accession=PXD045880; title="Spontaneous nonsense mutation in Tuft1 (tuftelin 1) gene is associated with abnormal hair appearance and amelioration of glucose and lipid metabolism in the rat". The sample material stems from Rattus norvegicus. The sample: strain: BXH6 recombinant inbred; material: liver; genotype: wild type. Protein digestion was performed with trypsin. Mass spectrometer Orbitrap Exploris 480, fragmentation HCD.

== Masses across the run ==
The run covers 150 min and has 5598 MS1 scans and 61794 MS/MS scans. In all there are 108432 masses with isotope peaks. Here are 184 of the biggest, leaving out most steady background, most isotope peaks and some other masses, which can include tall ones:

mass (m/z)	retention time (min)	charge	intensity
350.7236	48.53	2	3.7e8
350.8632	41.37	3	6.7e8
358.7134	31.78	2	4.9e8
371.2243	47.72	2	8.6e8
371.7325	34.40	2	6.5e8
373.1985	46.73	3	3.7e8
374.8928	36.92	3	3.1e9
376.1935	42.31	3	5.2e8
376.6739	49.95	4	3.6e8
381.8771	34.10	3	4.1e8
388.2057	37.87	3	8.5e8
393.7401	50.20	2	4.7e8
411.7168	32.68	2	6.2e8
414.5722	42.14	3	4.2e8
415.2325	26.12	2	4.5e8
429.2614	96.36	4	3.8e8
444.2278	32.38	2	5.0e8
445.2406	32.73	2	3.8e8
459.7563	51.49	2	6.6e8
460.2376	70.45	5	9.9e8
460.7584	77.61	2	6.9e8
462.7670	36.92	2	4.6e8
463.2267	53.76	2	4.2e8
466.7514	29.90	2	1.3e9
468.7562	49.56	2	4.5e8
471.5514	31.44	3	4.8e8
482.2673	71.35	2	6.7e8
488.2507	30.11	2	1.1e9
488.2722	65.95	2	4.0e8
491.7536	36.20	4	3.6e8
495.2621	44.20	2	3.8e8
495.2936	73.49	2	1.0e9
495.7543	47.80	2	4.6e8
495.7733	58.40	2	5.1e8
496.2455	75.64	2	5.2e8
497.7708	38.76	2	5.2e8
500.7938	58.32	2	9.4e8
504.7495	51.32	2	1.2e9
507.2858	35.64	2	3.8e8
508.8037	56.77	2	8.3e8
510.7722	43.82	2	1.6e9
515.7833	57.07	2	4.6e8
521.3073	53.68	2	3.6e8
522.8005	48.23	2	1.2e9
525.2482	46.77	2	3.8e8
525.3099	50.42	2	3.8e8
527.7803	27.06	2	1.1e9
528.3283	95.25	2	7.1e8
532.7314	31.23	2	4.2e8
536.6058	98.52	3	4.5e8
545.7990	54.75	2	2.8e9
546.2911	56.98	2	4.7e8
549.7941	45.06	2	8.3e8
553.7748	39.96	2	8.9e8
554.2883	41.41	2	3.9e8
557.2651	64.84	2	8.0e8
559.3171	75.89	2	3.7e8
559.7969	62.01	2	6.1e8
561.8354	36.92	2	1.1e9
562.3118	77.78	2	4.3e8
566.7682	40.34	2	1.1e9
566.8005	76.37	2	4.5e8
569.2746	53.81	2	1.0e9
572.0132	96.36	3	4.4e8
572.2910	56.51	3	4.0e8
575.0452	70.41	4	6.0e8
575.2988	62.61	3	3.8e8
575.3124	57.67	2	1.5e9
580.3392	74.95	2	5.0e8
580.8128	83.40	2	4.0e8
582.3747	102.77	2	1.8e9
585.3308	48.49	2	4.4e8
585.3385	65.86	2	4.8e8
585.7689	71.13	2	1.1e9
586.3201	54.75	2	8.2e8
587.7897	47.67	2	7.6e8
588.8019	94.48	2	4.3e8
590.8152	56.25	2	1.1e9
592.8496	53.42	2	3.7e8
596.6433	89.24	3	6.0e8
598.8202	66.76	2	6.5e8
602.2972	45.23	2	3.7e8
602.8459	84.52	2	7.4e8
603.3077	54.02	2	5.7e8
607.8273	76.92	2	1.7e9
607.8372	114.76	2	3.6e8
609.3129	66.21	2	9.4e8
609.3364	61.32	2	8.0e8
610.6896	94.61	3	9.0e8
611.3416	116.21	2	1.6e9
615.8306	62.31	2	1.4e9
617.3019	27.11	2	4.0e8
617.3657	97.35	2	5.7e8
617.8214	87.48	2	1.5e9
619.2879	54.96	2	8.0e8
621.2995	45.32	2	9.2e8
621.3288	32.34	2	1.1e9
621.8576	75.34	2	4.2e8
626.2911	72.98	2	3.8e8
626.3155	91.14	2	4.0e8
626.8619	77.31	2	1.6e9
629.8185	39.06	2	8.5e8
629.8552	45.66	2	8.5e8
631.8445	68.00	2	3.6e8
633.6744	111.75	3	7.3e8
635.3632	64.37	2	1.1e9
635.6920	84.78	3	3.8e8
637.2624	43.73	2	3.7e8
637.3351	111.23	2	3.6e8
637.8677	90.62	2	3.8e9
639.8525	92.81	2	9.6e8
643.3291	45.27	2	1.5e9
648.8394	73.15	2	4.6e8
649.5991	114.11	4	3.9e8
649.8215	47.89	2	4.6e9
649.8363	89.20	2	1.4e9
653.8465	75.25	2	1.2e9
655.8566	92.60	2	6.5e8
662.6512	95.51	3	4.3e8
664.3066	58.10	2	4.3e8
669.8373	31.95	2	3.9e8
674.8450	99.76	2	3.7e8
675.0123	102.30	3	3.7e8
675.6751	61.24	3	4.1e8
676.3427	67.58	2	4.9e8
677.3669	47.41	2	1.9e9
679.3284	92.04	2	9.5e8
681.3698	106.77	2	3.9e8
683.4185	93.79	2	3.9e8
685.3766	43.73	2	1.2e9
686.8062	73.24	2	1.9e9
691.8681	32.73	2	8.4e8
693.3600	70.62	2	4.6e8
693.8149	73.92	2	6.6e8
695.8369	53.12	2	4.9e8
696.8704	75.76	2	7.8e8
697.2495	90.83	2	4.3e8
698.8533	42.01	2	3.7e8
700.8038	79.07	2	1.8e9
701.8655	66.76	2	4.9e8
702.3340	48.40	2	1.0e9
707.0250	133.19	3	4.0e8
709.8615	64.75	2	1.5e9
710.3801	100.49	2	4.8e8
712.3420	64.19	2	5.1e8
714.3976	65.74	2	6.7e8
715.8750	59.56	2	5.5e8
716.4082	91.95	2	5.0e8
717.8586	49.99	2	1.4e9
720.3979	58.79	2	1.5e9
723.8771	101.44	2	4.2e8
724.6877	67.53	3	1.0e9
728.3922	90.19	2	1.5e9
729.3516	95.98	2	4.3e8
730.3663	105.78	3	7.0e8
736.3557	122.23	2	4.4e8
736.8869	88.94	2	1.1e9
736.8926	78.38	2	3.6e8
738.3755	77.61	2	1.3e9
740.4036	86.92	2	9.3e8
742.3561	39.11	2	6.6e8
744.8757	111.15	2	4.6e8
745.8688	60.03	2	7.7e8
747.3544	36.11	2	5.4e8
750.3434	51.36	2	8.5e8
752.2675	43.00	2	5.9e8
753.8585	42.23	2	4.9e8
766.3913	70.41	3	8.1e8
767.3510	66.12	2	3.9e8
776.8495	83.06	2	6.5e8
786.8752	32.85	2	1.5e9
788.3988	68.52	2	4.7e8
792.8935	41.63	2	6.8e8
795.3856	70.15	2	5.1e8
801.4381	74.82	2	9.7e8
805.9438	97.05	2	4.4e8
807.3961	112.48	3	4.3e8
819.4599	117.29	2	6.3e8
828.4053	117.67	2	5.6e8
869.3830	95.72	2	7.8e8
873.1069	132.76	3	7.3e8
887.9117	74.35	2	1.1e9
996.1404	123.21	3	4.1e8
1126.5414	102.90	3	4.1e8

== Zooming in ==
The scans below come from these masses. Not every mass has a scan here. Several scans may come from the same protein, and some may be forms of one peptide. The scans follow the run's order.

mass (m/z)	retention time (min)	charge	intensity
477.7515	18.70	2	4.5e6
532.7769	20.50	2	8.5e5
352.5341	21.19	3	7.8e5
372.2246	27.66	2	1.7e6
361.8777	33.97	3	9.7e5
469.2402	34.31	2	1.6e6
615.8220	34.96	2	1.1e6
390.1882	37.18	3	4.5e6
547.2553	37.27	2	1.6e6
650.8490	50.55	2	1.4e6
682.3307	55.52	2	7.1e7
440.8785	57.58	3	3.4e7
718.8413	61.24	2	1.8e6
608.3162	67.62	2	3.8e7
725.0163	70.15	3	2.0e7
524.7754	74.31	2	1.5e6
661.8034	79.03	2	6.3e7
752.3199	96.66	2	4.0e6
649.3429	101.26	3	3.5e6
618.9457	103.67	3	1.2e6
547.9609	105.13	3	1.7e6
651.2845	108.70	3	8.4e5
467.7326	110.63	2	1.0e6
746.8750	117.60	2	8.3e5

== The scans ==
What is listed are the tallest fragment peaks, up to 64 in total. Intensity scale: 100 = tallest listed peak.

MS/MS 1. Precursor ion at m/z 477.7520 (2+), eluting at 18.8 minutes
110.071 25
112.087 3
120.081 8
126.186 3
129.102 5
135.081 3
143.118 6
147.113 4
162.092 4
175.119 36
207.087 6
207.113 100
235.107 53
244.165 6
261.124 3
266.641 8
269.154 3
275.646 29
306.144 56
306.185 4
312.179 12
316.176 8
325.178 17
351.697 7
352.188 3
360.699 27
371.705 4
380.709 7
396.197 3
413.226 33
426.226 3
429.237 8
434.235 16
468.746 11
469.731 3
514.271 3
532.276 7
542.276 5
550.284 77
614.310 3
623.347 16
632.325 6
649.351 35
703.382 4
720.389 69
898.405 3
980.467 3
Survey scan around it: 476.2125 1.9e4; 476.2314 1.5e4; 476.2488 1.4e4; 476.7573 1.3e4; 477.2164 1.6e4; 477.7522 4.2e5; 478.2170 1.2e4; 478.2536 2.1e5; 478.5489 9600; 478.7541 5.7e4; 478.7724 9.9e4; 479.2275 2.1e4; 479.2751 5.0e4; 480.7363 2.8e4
Labelled peaks:
110.07  H immonium
112.09  R-NH3 immonium
120.08  F immonium
175.12  y1
207.11  a2
235.11  b2
266.64  y4-H2O++
275.65  y4++
306.14  b3
312.18  y2
316.18  y5-H2O++
325.18  y5++
351.70  y6-H2O++
352.19  y6-NH3++
360.70  y6++
396.20  y3-NH3
413.23  y3
434.24  y7++
468.75  precursor-H2O++
532.28  y4-H2O
542.28  b5
550.28  y4
632.33  y5-NH3
649.35  y5
720.39  y6
Peptide call: SFAVHTHR
Chance of being right: 99%
Protein: Aspartate dehydrogenase domain-containing protein (rCG_54248, A6JAP0)

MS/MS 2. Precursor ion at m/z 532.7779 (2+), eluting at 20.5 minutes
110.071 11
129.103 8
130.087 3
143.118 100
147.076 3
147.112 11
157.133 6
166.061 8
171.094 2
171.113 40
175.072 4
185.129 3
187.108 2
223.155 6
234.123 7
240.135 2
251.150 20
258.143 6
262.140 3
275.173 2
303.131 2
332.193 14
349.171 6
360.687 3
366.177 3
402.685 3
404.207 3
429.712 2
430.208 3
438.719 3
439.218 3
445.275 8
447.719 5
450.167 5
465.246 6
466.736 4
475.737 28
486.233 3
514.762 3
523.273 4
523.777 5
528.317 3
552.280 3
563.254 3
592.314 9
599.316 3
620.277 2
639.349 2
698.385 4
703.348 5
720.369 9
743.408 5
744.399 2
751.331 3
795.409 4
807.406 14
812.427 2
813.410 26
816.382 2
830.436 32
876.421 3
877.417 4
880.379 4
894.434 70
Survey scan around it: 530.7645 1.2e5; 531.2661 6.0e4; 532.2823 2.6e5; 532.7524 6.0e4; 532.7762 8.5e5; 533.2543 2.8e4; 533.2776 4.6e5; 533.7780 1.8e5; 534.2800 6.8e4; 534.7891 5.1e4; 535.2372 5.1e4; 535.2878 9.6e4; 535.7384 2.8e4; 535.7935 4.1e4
Labelled peaks:
129.10  y1-H2O
130.09  y1-NH3
143.12  a2
147.08  internal SS-CO
147.11  y1
171.11  b2
175.07  internal SS
187.11  internal VS
240.14  b3-H2O
258.14  b3
275.17  y2
303.13  internal SSQ
332.19  y3
360.69  y6++
404.21  y7++
438.72  y8-H2O++
439.22  y8-H2O++ M+1
445.28  y4
447.72  y8++
450.17  internal SSQM[+15.9949]
523.78  precursor-H2O++
528.32  y5-CH4SO
592.31  y5
620.28  b6
703.35  y6-NH3
720.37  y6
743.41  y7-CH4SO
807.41  y7
830.44  y8-CH4SO
876.42  y8-H2O
877.42  y8-NH3
894.43  y8
Peptide call: AVSSQM[+15.9949]IGQK
Chance of being right: 99%
Protein: Succinate--CoA ligase [ADP-forming] subunit beta, mitochondrial (Sucla2, A0A8I6A1U8)

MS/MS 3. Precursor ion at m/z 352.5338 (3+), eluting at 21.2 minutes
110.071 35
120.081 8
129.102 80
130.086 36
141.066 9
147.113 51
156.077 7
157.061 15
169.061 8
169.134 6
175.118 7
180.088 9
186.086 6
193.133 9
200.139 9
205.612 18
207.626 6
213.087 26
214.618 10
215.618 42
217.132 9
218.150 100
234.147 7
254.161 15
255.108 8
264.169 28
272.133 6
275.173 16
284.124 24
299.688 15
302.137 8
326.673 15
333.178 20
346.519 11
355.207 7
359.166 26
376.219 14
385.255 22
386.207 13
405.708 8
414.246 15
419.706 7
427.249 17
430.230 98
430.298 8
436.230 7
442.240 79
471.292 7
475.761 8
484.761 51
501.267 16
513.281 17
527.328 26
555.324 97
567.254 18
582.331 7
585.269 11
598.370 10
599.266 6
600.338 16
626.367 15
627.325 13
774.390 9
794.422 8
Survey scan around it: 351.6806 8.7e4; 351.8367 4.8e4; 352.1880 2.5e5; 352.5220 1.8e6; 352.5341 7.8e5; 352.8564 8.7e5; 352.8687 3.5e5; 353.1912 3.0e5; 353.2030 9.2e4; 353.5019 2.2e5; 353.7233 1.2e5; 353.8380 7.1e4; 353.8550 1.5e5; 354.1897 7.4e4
Labelled peaks:
120.08  b2-NH3++
129.10  y1-H2O
130.09  y1-NH3
147.11  y1
200.14  y2-H2O
213.09  internal PD
215.62  y4++
218.15  y2
284.12  internal APD
333.18  y3
414.25  a4
430.23  y4
442.24  b4
501.27  y5
527.33  a5
555.32  b5
598.37  a6
626.37  b6
Peptide call: VRGELAPDAK
Chance of being right: 99%
Protein: Galectin-1 (Lgals1, P11762)

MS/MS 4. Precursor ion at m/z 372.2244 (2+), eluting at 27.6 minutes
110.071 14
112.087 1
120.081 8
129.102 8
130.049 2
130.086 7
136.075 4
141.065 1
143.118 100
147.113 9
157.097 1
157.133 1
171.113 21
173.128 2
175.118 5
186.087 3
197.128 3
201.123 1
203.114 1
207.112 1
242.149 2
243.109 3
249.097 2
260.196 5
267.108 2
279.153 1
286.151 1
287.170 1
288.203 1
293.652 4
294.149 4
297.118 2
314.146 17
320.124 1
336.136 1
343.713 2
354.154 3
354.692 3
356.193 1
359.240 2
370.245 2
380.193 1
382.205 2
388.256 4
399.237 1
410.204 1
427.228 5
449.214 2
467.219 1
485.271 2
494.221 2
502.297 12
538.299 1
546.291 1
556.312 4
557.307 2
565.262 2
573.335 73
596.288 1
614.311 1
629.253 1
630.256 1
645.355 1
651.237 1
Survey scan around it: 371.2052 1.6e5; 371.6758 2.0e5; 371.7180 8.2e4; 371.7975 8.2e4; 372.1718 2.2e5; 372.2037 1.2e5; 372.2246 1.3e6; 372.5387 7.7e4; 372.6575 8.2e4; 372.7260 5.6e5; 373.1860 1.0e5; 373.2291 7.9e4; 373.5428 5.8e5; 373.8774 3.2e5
Labelled peaks:
129.10  y1-H2O
130.09  y1-NH3
143.12  a2
147.11  y1
171.11  b2
186.09  internal AN
242.15  b3
243.11  internal NQ
260.20  y2
287.17  y5++
314.15  internal ANQ
343.71  y6++
356.19  b4
370.25  y3-H2O
388.26  y3
427.23  internal LANQ
467.22  b5-NH3
485.27  y4-NH3
502.30  y4
556.31  y5-NH3
573.34  y5
Peptide call: GLANQLK
Chance of being right: 99%
Protein: Stalled ribosome sensor GCN1 (Gcn1, F1LRI5)

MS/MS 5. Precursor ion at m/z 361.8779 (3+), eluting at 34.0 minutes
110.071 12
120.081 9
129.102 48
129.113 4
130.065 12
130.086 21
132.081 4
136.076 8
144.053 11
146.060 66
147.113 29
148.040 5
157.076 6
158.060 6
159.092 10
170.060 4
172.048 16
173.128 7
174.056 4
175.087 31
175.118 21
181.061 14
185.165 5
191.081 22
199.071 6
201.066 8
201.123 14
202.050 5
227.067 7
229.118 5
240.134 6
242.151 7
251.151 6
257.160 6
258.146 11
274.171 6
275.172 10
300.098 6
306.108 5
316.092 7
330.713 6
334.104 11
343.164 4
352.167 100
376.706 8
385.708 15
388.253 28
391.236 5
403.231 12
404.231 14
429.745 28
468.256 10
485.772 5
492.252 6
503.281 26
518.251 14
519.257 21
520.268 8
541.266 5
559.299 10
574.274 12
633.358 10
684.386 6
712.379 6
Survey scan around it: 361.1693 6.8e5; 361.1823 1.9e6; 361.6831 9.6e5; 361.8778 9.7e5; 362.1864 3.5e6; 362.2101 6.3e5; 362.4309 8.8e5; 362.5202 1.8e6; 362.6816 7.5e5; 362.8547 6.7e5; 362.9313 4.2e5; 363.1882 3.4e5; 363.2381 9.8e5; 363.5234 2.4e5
Labelled peaks:
110.07  H immonium
129.10  y1-H2O
130.09  y1-NH3
147.11  y1
173.13  a2
201.12  b2
376.71  y7-H2O++
385.71  y7++
485.77  y9++
633.36  y6
Peptide call: LSLHSIAQSK
Chance of being right: 80%
Not ruled out: LSLHSIASQK - 10%
These differ by one swap of neighbours.
Protein: Vav guanine nucleotide exchange factor 2 (Vav2, A0ABK0LN59), if the peptide is right

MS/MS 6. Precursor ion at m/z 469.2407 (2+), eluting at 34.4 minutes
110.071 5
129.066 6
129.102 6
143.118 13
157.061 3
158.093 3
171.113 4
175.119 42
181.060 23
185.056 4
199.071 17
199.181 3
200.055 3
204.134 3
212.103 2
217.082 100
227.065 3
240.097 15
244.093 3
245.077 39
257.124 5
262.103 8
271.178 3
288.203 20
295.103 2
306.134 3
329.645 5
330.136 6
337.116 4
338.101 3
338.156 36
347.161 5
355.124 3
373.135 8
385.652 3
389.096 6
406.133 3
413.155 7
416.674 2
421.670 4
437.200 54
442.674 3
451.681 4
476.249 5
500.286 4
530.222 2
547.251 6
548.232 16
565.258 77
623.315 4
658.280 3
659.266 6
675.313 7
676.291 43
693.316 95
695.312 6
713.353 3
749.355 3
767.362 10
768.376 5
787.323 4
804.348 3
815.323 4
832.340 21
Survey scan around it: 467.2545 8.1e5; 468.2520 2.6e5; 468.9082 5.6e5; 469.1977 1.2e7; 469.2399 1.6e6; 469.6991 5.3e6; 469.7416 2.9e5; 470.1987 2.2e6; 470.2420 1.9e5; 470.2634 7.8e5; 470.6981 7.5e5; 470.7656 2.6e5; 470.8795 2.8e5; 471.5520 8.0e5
Labelled peaks:
129.10  y1-H2O
143.12  a2
171.11  b2
204.13  y2
347.16  y8-NH3++
476.25  y6
623.32  y7
693.32  y8-NH3
749.36  y9-H2O
767.36  y9
Peptide call: GLGSFGGGTGK
Chance of being right: 60%
Protein: Similar to Macrophage receptor MARCO (Macrophage receptor with collagenous structure) (Marco, A6K7Z9), if the peptide is right

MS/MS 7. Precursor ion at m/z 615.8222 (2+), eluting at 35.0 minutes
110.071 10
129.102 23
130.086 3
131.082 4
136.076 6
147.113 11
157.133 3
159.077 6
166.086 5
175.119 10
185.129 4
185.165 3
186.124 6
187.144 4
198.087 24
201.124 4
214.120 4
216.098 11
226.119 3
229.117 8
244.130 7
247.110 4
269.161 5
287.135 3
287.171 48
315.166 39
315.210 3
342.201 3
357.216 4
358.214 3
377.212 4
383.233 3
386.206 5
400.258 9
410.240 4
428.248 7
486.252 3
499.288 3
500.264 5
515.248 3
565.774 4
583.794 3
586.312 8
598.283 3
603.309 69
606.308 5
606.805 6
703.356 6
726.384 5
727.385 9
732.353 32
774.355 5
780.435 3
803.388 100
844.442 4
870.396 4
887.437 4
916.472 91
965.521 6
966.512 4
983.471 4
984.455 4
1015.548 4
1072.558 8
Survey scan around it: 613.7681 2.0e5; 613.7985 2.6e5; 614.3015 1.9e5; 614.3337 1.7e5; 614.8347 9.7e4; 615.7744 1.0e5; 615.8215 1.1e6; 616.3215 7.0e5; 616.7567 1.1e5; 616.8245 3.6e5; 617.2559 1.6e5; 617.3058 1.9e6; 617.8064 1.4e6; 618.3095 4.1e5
Labelled peaks:
131.08  a2
157.13  internal IA-CO
159.08  b2
175.12  y1
185.13  internal IA
198.09  b3-H2O
216.10  b3
226.12  internal SGV-H2O
244.13  internal SGV
287.17  a4
315.17  b4
377.21  y3
400.26  a5
410.24  b5-H2O
428.25  b5
499.29  b6
603.31  y5
732.35  y6
803.39  y7
916.47  y8
1015.55  y9
1072.56  y10
Peptide call: ASGVIAEPETTR
Chance of being right: 99%
Protein: Protein phosphatase Mn(2+)-dependent 1K (Ppm1k, A6K136)

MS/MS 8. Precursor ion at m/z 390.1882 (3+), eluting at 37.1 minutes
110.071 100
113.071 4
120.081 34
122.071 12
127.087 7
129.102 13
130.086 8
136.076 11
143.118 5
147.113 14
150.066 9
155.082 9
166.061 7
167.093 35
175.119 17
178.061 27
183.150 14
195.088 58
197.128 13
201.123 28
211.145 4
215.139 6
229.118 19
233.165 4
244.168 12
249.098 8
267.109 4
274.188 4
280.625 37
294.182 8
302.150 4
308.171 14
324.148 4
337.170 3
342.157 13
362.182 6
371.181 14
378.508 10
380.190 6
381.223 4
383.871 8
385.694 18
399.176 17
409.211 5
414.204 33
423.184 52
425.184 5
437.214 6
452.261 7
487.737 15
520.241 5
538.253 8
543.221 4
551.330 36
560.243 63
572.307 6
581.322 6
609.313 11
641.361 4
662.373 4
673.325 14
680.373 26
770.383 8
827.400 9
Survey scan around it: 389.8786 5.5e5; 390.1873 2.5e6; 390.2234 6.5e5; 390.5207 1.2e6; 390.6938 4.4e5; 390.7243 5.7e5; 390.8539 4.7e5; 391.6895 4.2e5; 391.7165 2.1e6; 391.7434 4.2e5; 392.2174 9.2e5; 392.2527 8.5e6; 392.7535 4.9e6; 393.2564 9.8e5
Labelled peaks:
110.07  H immonium
120.08  F immonium
127.09  internal GP-CO
155.08  internal GP
167.09  a2
175.12  y1
183.15  internal PI-CO
195.09  b2
211.15  internal PI
274.19  y2
280.63  y4++
302.15  internal FGP
324.15  b3-H2O
337.17  y5++
342.16  b3
371.18  a4
385.69  y6++
399.18  b4
414.20  y7++
423.18  y3
487.74  y8++
543.22  y4-NH3
560.24  y4
581.32  a6
609.31  b6
673.33  y5
770.38  y6
827.40  y7
Peptide call: GHFGPIHC[+45.9877]VR
Chance of being right: 99%
Protein: Serine-threonine kinase receptor-associated protein (Strap, Q5XIG8)

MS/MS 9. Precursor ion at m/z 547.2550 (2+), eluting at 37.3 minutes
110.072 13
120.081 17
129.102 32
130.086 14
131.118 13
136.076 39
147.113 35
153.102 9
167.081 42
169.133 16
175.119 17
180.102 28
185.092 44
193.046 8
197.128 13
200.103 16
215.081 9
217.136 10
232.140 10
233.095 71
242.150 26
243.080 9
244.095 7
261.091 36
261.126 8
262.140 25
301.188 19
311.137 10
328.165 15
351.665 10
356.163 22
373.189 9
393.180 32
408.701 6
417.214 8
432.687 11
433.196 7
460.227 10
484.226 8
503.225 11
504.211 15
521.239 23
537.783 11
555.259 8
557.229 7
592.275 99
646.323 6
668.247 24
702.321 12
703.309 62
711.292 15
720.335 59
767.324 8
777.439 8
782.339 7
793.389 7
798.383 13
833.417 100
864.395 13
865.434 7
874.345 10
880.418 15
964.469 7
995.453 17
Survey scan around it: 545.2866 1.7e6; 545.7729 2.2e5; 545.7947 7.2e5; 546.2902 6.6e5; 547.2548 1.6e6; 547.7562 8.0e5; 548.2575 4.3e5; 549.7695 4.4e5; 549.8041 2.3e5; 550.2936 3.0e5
Labelled peaks:
129.10  y1-H2O
130.09  y1-NH3
147.11  y1
200.10  internal QA
233.10  a2
242.15  internal LQ
243.08  b2-H2O
261.09  b2
261.13  y4++
262.14  y2
351.67  y6-H2O++
356.16  b3-H2O
373.19  internal MLQ
393.18  y3
408.70  y7-NH3++
417.21  y7++
484.23  b4-H2O
503.23  y4-H2O
504.21  y4-NH3
521.24  y4
555.26  b5-H2O
592.28  y5
702.32  y6-H2O
703.31  y6-NH3
720.34  y6
833.42  y7
964.47  y8
Peptide call: EMLQAQMDK
Chance of being right: 99%
Protein: Stalled ribosome sensor GCN1 (Gcn1, F1LRI5)

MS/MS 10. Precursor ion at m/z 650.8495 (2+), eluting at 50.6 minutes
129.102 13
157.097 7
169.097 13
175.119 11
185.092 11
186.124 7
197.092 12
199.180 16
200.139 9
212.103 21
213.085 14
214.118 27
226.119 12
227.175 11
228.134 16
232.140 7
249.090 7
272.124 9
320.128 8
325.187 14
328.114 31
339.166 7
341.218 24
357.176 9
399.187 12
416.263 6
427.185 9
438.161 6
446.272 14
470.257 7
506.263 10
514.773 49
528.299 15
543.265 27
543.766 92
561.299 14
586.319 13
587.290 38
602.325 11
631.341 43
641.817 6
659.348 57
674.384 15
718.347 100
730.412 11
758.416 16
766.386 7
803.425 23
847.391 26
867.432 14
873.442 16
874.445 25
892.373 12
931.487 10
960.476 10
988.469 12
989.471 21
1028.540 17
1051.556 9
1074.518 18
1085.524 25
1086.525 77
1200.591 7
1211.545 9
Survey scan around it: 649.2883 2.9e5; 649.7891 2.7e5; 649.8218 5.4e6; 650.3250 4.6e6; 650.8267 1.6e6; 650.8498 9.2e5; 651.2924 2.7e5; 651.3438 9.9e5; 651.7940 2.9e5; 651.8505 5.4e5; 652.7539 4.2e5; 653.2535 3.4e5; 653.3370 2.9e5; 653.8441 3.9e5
Labelled peaks:
175.12  y1
199.18  a2
227.18  b2
341.22  b3
718.35  y7
847.39  y8
960.48  y9
1074.52  y10
Peptide call: LLNLEPSGSQSR
Chance of being right: 90%
Protein: ATP-dependent RNA helicase SUPV3L1, mitochondrial (Supv3l1, Q5EBA1)
Probably mixed in: VNPDDVGGEALGR, 2+, precursor 649.82. Ions: b2 214.12, y2 232.14, y4 416.26, y6 602.33, y7 659.35, y8 758.42, y9 873.44, y10 988.47, y11 1085.52

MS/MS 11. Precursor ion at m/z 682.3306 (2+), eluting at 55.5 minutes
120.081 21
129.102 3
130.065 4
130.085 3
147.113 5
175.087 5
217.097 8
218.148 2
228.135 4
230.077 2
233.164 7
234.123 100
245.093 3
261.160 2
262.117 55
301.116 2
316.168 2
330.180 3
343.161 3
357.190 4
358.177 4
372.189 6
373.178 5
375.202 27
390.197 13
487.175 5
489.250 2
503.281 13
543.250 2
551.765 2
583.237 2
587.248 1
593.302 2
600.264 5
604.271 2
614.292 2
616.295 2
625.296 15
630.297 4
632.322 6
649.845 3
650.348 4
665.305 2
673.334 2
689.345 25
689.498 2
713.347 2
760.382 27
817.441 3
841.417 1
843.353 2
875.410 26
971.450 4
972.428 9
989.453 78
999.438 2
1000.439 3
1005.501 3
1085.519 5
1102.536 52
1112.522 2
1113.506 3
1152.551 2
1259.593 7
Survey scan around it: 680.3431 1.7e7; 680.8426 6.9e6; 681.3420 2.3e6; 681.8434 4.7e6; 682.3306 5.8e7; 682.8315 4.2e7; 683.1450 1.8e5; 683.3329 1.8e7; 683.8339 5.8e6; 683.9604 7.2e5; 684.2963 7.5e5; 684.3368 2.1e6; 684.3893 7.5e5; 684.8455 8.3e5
Labelled peaks:
120.08  F immonium
129.10  y1-H2O
130.09  y1-NH3
147.11  y1
228.14  internal IN
230.08  internal ND
233.16  internal FI-CO
234.12  a2
245.09  b2-NH3
261.16  internal FI
262.12  b2
301.12  internal NDA
343.16  internal IND
357.19  b3-H2O
358.18  b3-NH3
372.19  y3-H2O
375.20  b3
390.20  y3
489.25  b4
503.28  y4
551.77  y10++
587.25  b5-NH3
604.27  b5
616.30  y11-H2O++
632.32  y5
689.35  y6
760.38  y7
843.35  b8-H2O
875.41  y8
971.45  y9-H2O
972.43  y9-NH3
989.45  y9
1085.52  y10-NH3
Peptide call: NFINDAGEIQDK
Chance of being right: 99%
Protein: Enoyl-CoA delta isomerase 2 (Eci3, A0A0G2K277)

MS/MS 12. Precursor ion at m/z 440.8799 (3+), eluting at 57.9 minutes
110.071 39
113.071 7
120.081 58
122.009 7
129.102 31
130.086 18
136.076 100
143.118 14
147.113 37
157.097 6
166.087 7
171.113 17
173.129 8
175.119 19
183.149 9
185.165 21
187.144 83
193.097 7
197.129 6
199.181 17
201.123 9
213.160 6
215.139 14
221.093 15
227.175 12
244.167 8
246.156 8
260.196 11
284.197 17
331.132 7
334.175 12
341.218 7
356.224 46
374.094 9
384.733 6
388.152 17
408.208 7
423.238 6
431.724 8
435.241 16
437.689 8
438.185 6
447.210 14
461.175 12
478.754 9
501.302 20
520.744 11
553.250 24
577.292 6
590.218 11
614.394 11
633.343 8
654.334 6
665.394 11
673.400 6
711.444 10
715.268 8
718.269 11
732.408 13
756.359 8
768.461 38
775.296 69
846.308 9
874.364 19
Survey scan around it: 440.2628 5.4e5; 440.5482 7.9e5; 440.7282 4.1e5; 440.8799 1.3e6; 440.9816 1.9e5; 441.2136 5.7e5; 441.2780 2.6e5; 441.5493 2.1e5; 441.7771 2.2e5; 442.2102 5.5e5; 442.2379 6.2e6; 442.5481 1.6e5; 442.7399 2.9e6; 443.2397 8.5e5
Labelled peaks:
110.07  H immonium
136.08  Y immonium
175.12  y1
193.10  a2
221.09  b2
284.20  internal GLL
331.13  y5++
334.18  b3
388.15  y7++
437.69  y8++
461.18  y3
590.22  y4
718.27  y6
775.30  y7
874.36  y8
Peptide call: YGLLVGGAEC[+45.9877]HR
Chance of being right: 99%
Protein: Nicotinate-nucleotide pyrophosphorylase [carboxylating] (Qprt, Q5I0M2)

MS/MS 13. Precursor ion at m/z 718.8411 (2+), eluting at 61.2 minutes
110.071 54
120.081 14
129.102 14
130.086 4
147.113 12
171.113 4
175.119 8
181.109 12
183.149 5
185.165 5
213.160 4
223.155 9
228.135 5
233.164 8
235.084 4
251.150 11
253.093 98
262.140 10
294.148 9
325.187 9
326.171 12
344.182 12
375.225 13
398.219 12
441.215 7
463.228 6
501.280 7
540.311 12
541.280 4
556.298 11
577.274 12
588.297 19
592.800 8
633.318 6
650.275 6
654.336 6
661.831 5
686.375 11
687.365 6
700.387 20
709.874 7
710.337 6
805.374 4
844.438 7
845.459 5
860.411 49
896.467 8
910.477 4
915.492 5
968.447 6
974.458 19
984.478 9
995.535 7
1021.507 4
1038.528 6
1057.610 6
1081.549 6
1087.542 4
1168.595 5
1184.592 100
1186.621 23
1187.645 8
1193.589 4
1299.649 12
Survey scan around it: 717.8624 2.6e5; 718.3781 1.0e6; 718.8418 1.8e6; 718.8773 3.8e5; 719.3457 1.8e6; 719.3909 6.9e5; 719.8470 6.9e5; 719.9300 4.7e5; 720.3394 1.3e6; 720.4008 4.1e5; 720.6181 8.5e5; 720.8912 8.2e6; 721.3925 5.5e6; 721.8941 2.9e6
Labelled peaks:
110.07  H immonium
175.12  y1
228.14  internal LN
235.08  b2-H2O
253.09  b2
325.19  internal PLN
326.17  internal DPL
463.23  b4
501.28  y5
577.27  b5
592.80  y11++
650.28  y6
860.41  y8
974.46  y9
1087.54  y10
1184.59  y11
Peptide call: HDPLNPLC[+45.9877]PGATR
Chance of being right: 99%
Protein: Galactose-1-phosphate uridylyltransferase (Galt, P43424)

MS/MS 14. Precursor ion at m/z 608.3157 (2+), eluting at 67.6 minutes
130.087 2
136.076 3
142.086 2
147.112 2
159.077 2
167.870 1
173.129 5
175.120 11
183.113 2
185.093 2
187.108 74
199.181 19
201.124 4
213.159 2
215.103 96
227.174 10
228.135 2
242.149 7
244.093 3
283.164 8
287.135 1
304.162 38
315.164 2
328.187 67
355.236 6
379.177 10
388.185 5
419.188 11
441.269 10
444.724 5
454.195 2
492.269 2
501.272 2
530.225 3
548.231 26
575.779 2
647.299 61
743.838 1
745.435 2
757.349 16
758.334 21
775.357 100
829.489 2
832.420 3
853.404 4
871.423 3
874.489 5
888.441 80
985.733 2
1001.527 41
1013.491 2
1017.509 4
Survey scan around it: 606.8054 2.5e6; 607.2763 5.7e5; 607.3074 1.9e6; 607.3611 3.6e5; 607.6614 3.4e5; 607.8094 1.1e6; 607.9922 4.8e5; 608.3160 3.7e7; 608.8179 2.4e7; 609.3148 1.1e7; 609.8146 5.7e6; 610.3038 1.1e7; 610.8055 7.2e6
Labelled peaks:
175.12  y1
187.11  a2
199.18  internal LL-CO
213.16  internal VL
215.10  b2
227.17  internal LL
228.14  internal QV
242.15  internal LQ
287.14  y2-NH3
304.16  y2
328.19  b3
355.24  internal LLQ
379.18  y6-H2O++
388.19  y6++
419.19  y3
441.27  b4
444.72  y7++
501.27  y8++
530.23  y4-H2O
548.23  y4
647.30  y5
757.35  y6-H2O
758.33  y6-NH3
775.36  y6
871.42  y7-NH3
888.44  y7
1001.53  y8
Peptide call: DVLLQVEDER
Chance of being right: 99%
Protein: Myosin-9 (Myh9, Q62812)

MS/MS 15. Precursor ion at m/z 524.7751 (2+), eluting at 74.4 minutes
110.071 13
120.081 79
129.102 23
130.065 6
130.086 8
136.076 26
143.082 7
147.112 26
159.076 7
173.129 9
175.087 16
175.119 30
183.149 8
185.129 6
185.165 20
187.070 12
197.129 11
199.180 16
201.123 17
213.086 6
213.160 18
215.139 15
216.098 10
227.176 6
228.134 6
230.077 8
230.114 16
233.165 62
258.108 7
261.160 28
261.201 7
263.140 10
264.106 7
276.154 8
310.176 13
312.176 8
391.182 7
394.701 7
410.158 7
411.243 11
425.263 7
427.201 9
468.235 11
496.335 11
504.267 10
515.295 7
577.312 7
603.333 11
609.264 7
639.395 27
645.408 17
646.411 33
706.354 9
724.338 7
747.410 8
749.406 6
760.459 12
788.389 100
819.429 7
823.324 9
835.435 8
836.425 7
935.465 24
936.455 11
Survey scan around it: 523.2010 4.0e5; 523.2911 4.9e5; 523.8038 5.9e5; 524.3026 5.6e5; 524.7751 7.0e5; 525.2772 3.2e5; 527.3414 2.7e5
Labelled peaks:
110.07  H immonium
120.08  F immonium
175.12  y1
197.13  internal LT-H2O
215.14  internal LT
233.17  a2
261.16  b2
312.18  y2
394.70  y6++
410.16  b3
425.26  y3
468.24  y7++
639.40  y5
788.39  y6
935.47  y7
Peptide call: LFC[+45.9877]LTLHR
Chance of being right: 95%
Protein: Stalled ribosome sensor GCN1 (Gcn1, F1LRI5)

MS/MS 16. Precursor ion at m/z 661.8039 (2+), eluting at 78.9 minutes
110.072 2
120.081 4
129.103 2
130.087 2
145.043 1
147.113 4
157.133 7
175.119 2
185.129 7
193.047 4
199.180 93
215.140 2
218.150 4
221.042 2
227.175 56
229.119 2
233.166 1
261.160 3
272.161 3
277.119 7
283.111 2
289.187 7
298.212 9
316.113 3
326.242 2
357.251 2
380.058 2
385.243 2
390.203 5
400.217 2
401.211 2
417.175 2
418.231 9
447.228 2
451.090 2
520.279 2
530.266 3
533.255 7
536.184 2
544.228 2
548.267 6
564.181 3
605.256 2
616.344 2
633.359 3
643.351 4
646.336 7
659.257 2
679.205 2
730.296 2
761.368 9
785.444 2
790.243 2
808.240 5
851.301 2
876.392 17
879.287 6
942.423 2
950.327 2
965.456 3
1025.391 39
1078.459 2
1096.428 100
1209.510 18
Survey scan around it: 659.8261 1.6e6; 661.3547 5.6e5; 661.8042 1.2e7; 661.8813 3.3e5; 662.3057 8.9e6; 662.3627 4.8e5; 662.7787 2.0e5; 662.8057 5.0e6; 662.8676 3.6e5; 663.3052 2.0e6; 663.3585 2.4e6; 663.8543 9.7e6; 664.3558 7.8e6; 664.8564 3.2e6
Labelled peaks:
129.10  y1-H2O
130.09  y1-NH3
147.11  y1
157.13  internal LA-CO
185.13  internal LA
193.05  internal AC[+45.9877]-CO
199.18  a2
218.15  y2
221.04  internal AC[+45.9877]
227.18  b2
229.12  internal DL
272.16  y3-NH3
289.19  y3
298.21  b3
316.11  internal DEA
380.06  internal C[+45.9877]DD
400.22  y4-H2O
418.23  y4
533.26  y5
544.23  b5-H2O
605.26  y11++
646.34  y6
659.26  b6-H2O
761.37  y7
876.39  y8
1025.39  y9
1096.43  y10
1209.51  y11
Peptide call: ILAC[+45.9877]DDLDEAAK
Chance of being right: 99%
Protein: Succinate--CoA ligase [ADP-forming] subunit beta, mitochondrial (Sucla2, A0A8I6A1U8)

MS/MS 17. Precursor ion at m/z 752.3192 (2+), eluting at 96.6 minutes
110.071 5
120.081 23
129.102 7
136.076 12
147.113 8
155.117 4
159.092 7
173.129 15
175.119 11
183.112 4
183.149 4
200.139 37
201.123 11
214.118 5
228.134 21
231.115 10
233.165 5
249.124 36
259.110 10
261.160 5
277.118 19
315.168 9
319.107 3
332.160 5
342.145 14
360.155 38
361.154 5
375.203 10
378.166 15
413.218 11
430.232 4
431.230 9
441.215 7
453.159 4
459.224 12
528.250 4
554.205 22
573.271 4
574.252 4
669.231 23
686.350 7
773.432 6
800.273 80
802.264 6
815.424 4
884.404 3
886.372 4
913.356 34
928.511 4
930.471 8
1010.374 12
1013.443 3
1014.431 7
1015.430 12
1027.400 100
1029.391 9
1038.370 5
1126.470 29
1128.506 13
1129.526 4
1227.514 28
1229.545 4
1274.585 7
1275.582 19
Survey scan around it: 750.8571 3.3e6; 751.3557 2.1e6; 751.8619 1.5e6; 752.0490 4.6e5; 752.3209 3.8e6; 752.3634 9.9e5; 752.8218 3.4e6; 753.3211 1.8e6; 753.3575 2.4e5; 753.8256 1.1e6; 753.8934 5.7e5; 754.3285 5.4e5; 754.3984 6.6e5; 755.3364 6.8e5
Labelled peaks:
120.08  F immonium
173.13  internal TV-CO
175.12  y1
183.11  internal TV-H2O
200.14  internal NI-CO
201.12  internal TV
214.12  internal VN
228.13  internal NI
249.12  a2
259.11  b2-H2O
277.12  b2
315.17  internal TVN
360.16  b3-H2O
378.17  b3
453.16  y3
459.22  b4-H2O
554.21  y4
573.27  b5-H2O
574.25  b5-NH3
669.23  y5
686.35  b6-H2O
800.27  y6
913.36  y7
1010.37  y8-NH3
1027.40  y8
1126.47  y9
1227.51  y10
Peptide call: EFTVNIMDTC[+45.9877]ER
Chance of being right: 99%
Protein: DnaJ homolog subfamily A member 3, mitochondrial (Dnaja3, A6K4R9)

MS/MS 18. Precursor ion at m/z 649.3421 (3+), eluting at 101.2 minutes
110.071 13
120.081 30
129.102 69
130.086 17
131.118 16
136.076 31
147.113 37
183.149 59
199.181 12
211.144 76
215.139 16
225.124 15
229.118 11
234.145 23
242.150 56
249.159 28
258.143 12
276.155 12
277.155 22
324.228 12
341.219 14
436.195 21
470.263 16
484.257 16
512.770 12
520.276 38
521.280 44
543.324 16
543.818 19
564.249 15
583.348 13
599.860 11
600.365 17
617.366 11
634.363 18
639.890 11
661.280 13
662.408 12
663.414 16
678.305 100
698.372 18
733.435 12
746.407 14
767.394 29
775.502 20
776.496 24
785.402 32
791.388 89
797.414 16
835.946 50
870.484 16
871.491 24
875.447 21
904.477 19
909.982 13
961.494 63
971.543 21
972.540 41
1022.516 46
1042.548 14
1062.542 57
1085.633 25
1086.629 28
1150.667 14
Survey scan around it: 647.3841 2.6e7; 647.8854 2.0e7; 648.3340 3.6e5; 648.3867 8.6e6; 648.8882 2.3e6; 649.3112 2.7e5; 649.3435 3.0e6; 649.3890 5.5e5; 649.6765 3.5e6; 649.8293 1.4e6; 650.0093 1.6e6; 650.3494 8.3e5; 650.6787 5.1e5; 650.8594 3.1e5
Labelled peaks:
129.10  y1-H2O
130.09  y1-NH3
147.11  y1
225.12  b2-NH3
234.15  y2
242.15  b2
258.14  internal VTG
341.22  b3
470.26  b4
583.35  b5
661.28  y6-NH3
678.31  y6
698.37  b6
767.39  b7-H2O
785.40  b7
791.39  y7
904.48  y8
961.49  y9
1042.55  b10
1062.54  y10
Peptide call: LQVELDSVTGLLNQSDSK
Chance of being right: 99%
Protein: Myosin-9 (Myh9, Q62812)
Probably mixed in: LYFEELSLER, 2+, precursor 649.84. Ions: b2 277.16, y5 617.37, y6 746.41, y7 875.45, y8 1022.52

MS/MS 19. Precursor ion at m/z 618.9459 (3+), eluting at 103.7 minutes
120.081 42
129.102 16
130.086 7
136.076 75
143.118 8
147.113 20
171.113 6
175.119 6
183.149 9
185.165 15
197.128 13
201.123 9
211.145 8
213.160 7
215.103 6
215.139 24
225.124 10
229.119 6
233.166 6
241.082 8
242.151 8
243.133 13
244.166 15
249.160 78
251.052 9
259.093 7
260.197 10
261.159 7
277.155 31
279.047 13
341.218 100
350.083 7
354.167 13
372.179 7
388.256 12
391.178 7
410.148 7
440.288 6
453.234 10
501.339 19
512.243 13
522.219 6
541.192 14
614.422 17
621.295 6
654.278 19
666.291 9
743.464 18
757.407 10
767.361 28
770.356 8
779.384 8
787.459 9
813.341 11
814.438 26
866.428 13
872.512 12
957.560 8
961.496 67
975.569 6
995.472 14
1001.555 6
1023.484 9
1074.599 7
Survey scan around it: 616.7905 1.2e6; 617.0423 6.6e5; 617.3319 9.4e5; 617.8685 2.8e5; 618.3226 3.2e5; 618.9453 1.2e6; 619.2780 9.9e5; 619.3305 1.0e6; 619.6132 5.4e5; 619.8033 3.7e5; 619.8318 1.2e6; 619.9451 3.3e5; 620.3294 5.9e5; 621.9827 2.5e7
Labelled peaks:
129.10  y1-H2O
130.09  y1-NH3
147.11  y1
215.10  b2
260.20  y2
388.26  y3
501.34  y4
614.42  y5
743.46  y6
872.51  y7
1001.56  y8
Peptide call: VDMTC[+45.9877]EEEEELLQLK
Chance of being right: 90%
Protein: Peptidyl-prolyl cis-trans isomerase FKBP8 (Fkbp8, Q3B7U9)

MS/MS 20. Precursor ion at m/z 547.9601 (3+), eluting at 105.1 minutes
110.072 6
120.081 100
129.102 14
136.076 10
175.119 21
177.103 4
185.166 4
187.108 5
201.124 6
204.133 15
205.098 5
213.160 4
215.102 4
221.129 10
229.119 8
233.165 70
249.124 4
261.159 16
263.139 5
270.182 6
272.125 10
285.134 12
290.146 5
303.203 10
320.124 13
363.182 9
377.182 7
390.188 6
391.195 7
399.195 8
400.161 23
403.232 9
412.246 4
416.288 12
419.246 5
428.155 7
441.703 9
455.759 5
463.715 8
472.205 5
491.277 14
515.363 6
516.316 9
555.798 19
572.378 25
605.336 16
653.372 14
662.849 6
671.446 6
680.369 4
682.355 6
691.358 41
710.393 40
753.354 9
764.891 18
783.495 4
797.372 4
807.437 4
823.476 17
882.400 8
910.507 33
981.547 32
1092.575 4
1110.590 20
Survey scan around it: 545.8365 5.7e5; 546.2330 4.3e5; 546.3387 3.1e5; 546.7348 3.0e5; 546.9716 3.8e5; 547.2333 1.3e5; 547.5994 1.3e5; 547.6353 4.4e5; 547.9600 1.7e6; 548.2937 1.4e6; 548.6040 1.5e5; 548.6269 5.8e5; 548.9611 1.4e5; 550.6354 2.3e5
Labelled peaks:
110.07  H immonium
120.08  F immonium
175.12  y1
177.10  internal FG-CO
187.11  internal DV-CO
201.12  internal SL
205.10  internal FG
215.10  internal DV
229.12  internal VE
233.17  a2
261.16  b2
272.13  internal GDV
290.15  y2
320.12  internal FGD
403.23  y3
412.25  y7++
455.76  y8++
491.28  y9++
516.32  y4
555.80  y10++
605.34  y11++
653.37  y5
662.85  y12++
682.36  y13-H2O++
691.36  y13++
710.39  y6
764.89  y14++
823.48  y7
910.51  y8
981.55  y9
1092.58  y10-H2O
1110.59  y10
Peptide call: LFGDVEASLGHLLDR
Chance of being right: 99%
Protein: Conserved oligomeric Golgi complex subunit 8 (Cog8, A6IYY8)

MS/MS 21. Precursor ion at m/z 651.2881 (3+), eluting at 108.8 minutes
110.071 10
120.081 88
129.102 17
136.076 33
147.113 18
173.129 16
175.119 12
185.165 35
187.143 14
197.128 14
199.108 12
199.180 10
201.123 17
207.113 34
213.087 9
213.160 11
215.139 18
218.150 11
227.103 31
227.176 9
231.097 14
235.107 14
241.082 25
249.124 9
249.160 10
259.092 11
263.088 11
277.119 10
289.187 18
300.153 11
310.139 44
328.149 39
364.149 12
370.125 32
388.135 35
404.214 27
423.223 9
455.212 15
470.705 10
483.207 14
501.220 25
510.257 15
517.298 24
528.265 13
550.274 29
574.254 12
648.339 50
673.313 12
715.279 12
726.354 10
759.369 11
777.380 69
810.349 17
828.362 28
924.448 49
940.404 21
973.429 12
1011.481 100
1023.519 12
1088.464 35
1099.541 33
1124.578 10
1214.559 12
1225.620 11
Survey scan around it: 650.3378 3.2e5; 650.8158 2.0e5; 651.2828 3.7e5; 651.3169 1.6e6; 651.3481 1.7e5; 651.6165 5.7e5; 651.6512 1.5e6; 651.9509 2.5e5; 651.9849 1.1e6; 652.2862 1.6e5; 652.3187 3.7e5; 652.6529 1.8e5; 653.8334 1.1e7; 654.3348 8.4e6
Labelled peaks:
110.07  H immonium
173.13  a2
175.12  y1
201.12  b2
550.27  y9++
574.25  y4
673.31  y11++
1099.54  y9
1214.56  y10
Peptide call: LSGC[+45.9877]EAMDPESLVHC[+45.9877]LR
Chance of being right: 90%
Protein: Carboxylic ester hydrolase (Ces2g, A6IYL4)

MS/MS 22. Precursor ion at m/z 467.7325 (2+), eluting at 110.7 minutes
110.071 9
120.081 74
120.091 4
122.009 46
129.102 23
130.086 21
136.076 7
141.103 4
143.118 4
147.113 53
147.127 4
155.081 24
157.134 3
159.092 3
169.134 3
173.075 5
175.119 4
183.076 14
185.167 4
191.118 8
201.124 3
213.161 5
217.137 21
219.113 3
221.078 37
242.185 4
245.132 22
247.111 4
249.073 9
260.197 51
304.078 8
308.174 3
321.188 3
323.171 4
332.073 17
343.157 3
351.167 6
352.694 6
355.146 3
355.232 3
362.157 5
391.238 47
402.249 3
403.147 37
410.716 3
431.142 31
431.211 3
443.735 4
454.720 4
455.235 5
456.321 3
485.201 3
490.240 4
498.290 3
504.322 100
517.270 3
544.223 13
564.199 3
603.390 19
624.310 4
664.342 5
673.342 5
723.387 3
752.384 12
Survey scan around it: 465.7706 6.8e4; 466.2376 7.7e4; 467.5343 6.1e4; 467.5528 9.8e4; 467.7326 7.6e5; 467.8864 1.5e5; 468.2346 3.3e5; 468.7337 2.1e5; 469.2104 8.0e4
Labelled peaks:
129.10  y1-H2O
130.09  y1-NH3
147.11  y1
155.08  a2
183.08  b2
185.17  internal VL-CO
213.16  internal VL
217.14  internal LM-CO
221.08  internal C[+45.9877]V-CO
242.19  y2-H2O
245.13  internal LM
249.07  internal C[+45.9877]V
260.20  y2
304.08  a3
332.07  b3
362.16  internal C[+45.9877]VL
391.24  y3
403.15  a4
431.14  b4
504.32  y4
544.22  b5
603.39  y5
752.38  y6
Peptide call: [-17.0265]-QAC[+45.9877]VLMIK
Chance of being right: 99%
Protein: Myosin-9 (Myh9, Q62812)

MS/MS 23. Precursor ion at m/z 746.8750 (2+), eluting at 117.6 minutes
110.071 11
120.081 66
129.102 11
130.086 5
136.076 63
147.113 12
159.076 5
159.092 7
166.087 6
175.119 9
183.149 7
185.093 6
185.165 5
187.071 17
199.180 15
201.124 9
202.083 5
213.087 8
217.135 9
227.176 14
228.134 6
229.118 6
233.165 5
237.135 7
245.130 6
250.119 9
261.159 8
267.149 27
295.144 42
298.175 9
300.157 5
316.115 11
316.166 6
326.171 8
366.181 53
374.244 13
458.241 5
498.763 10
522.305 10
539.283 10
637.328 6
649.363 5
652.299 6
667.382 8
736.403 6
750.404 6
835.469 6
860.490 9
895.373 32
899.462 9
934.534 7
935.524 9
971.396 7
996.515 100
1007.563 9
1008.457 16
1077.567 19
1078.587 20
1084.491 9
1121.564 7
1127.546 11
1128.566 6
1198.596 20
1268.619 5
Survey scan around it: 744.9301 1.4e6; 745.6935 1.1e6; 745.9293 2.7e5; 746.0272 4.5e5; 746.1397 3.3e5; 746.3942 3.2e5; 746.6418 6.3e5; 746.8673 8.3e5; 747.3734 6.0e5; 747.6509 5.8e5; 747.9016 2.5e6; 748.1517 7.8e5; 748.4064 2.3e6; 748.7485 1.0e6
Labelled peaks:
120.08  F immonium
136.08  Y immonium
175.12  y1
233.17  internal FI-CO
261.16  internal FI
267.15  a2
295.14  b2
366.18  b3
498.76  y8++
522.31  y4
637.33  y5
736.40  y6
899.46  y7
996.52  y8
1127.55  y9
1198.60  y10
Peptide call: FFAMPYVDSFIR
Chance of being right: 99%
Protein: Large ribosomal subunit protein uL29m (Mrpl47, F7EW23)

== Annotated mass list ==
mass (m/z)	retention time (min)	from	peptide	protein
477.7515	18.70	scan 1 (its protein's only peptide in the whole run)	SFAVHTHR	Aspartate dehydrogenase domain-containing protein (A6JAP0) (rests on one peptide)
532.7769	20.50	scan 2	AVSSQM[+15.9949]IGQK	Sucla2
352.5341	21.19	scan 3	VRGELAPDAK	Lgals1
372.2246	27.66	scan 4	GLANQLK	Gcn1
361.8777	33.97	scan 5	LSLHSIAQSK (uncertain)	Vav2, if the peptide is right
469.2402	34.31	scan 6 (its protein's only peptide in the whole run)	GLGSFGGGTGK (uncertain)	Marco, if the peptide is right (rests on one peptide)
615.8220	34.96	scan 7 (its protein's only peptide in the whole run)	ASGVIAEPETTR	Ppm1k (rests on one peptide)
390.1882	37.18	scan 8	GHFGPIHC[+45.9877]VR	Strap
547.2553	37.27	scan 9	EMLQAQMDK	Gcn1
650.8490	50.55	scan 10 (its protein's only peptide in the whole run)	LLNLEPSGSQSR	Supv3l1 (rests on one peptide)
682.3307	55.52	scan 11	NFINDAGEIQDK	Eci3
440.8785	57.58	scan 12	YGLLVGGAEC[+45.9877]HR	Qprt
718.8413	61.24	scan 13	HDPLNPLC[+45.9877]PGATR	Galt
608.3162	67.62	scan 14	DVLLQVEDER	Myh9
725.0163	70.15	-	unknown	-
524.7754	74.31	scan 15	LFC[+45.9877]LTLHR	Gcn1
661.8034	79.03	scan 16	ILAC[+45.9877]DDLDEAAK	Sucla2
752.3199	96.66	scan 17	EFTVNIMDTC[+45.9877]ER	Dnaja3
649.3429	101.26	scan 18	LQVELDSVTGLLNQSDSK	Myh9
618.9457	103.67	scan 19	VDMTC[+45.9877]EEEEELLQLK	Fkbp8
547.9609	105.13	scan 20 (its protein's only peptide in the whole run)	LFGDVEASLGHLLDR	Cog8 (rests on one peptide)
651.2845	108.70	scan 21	LSGC[+45.9877]EAMDPESLVHC[+45.9877]LR	Ces2g
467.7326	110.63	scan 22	[-17.0265]-QAC[+45.9877]VLMIK	Myh9
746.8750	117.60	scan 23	FFAMPYVDSFIR	Mrpl47

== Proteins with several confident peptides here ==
- Scans 2 and 16: 2 peptides of Succinate--CoA ligase [ADP-forming] subunit beta, mitochondrial (Sucla2, A0A8I6A1U8). These scans cover residues 132-141 and 415-426 of its 451 residues.
- Scans 4, 9 and 15: 3 peptides of Stalled ribosome sensor GCN1 (Gcn1, F1LRI5). These scans cover residues 53-60, 302-308 and 832-840 of its 2671 residues.
- Scans 14, 18 and 22: 3 peptides of Myosin-9 (Myh9, Q62812). These scans cover residues 738-745, 1278-1295 and 1847-1856 of its 1961 residues.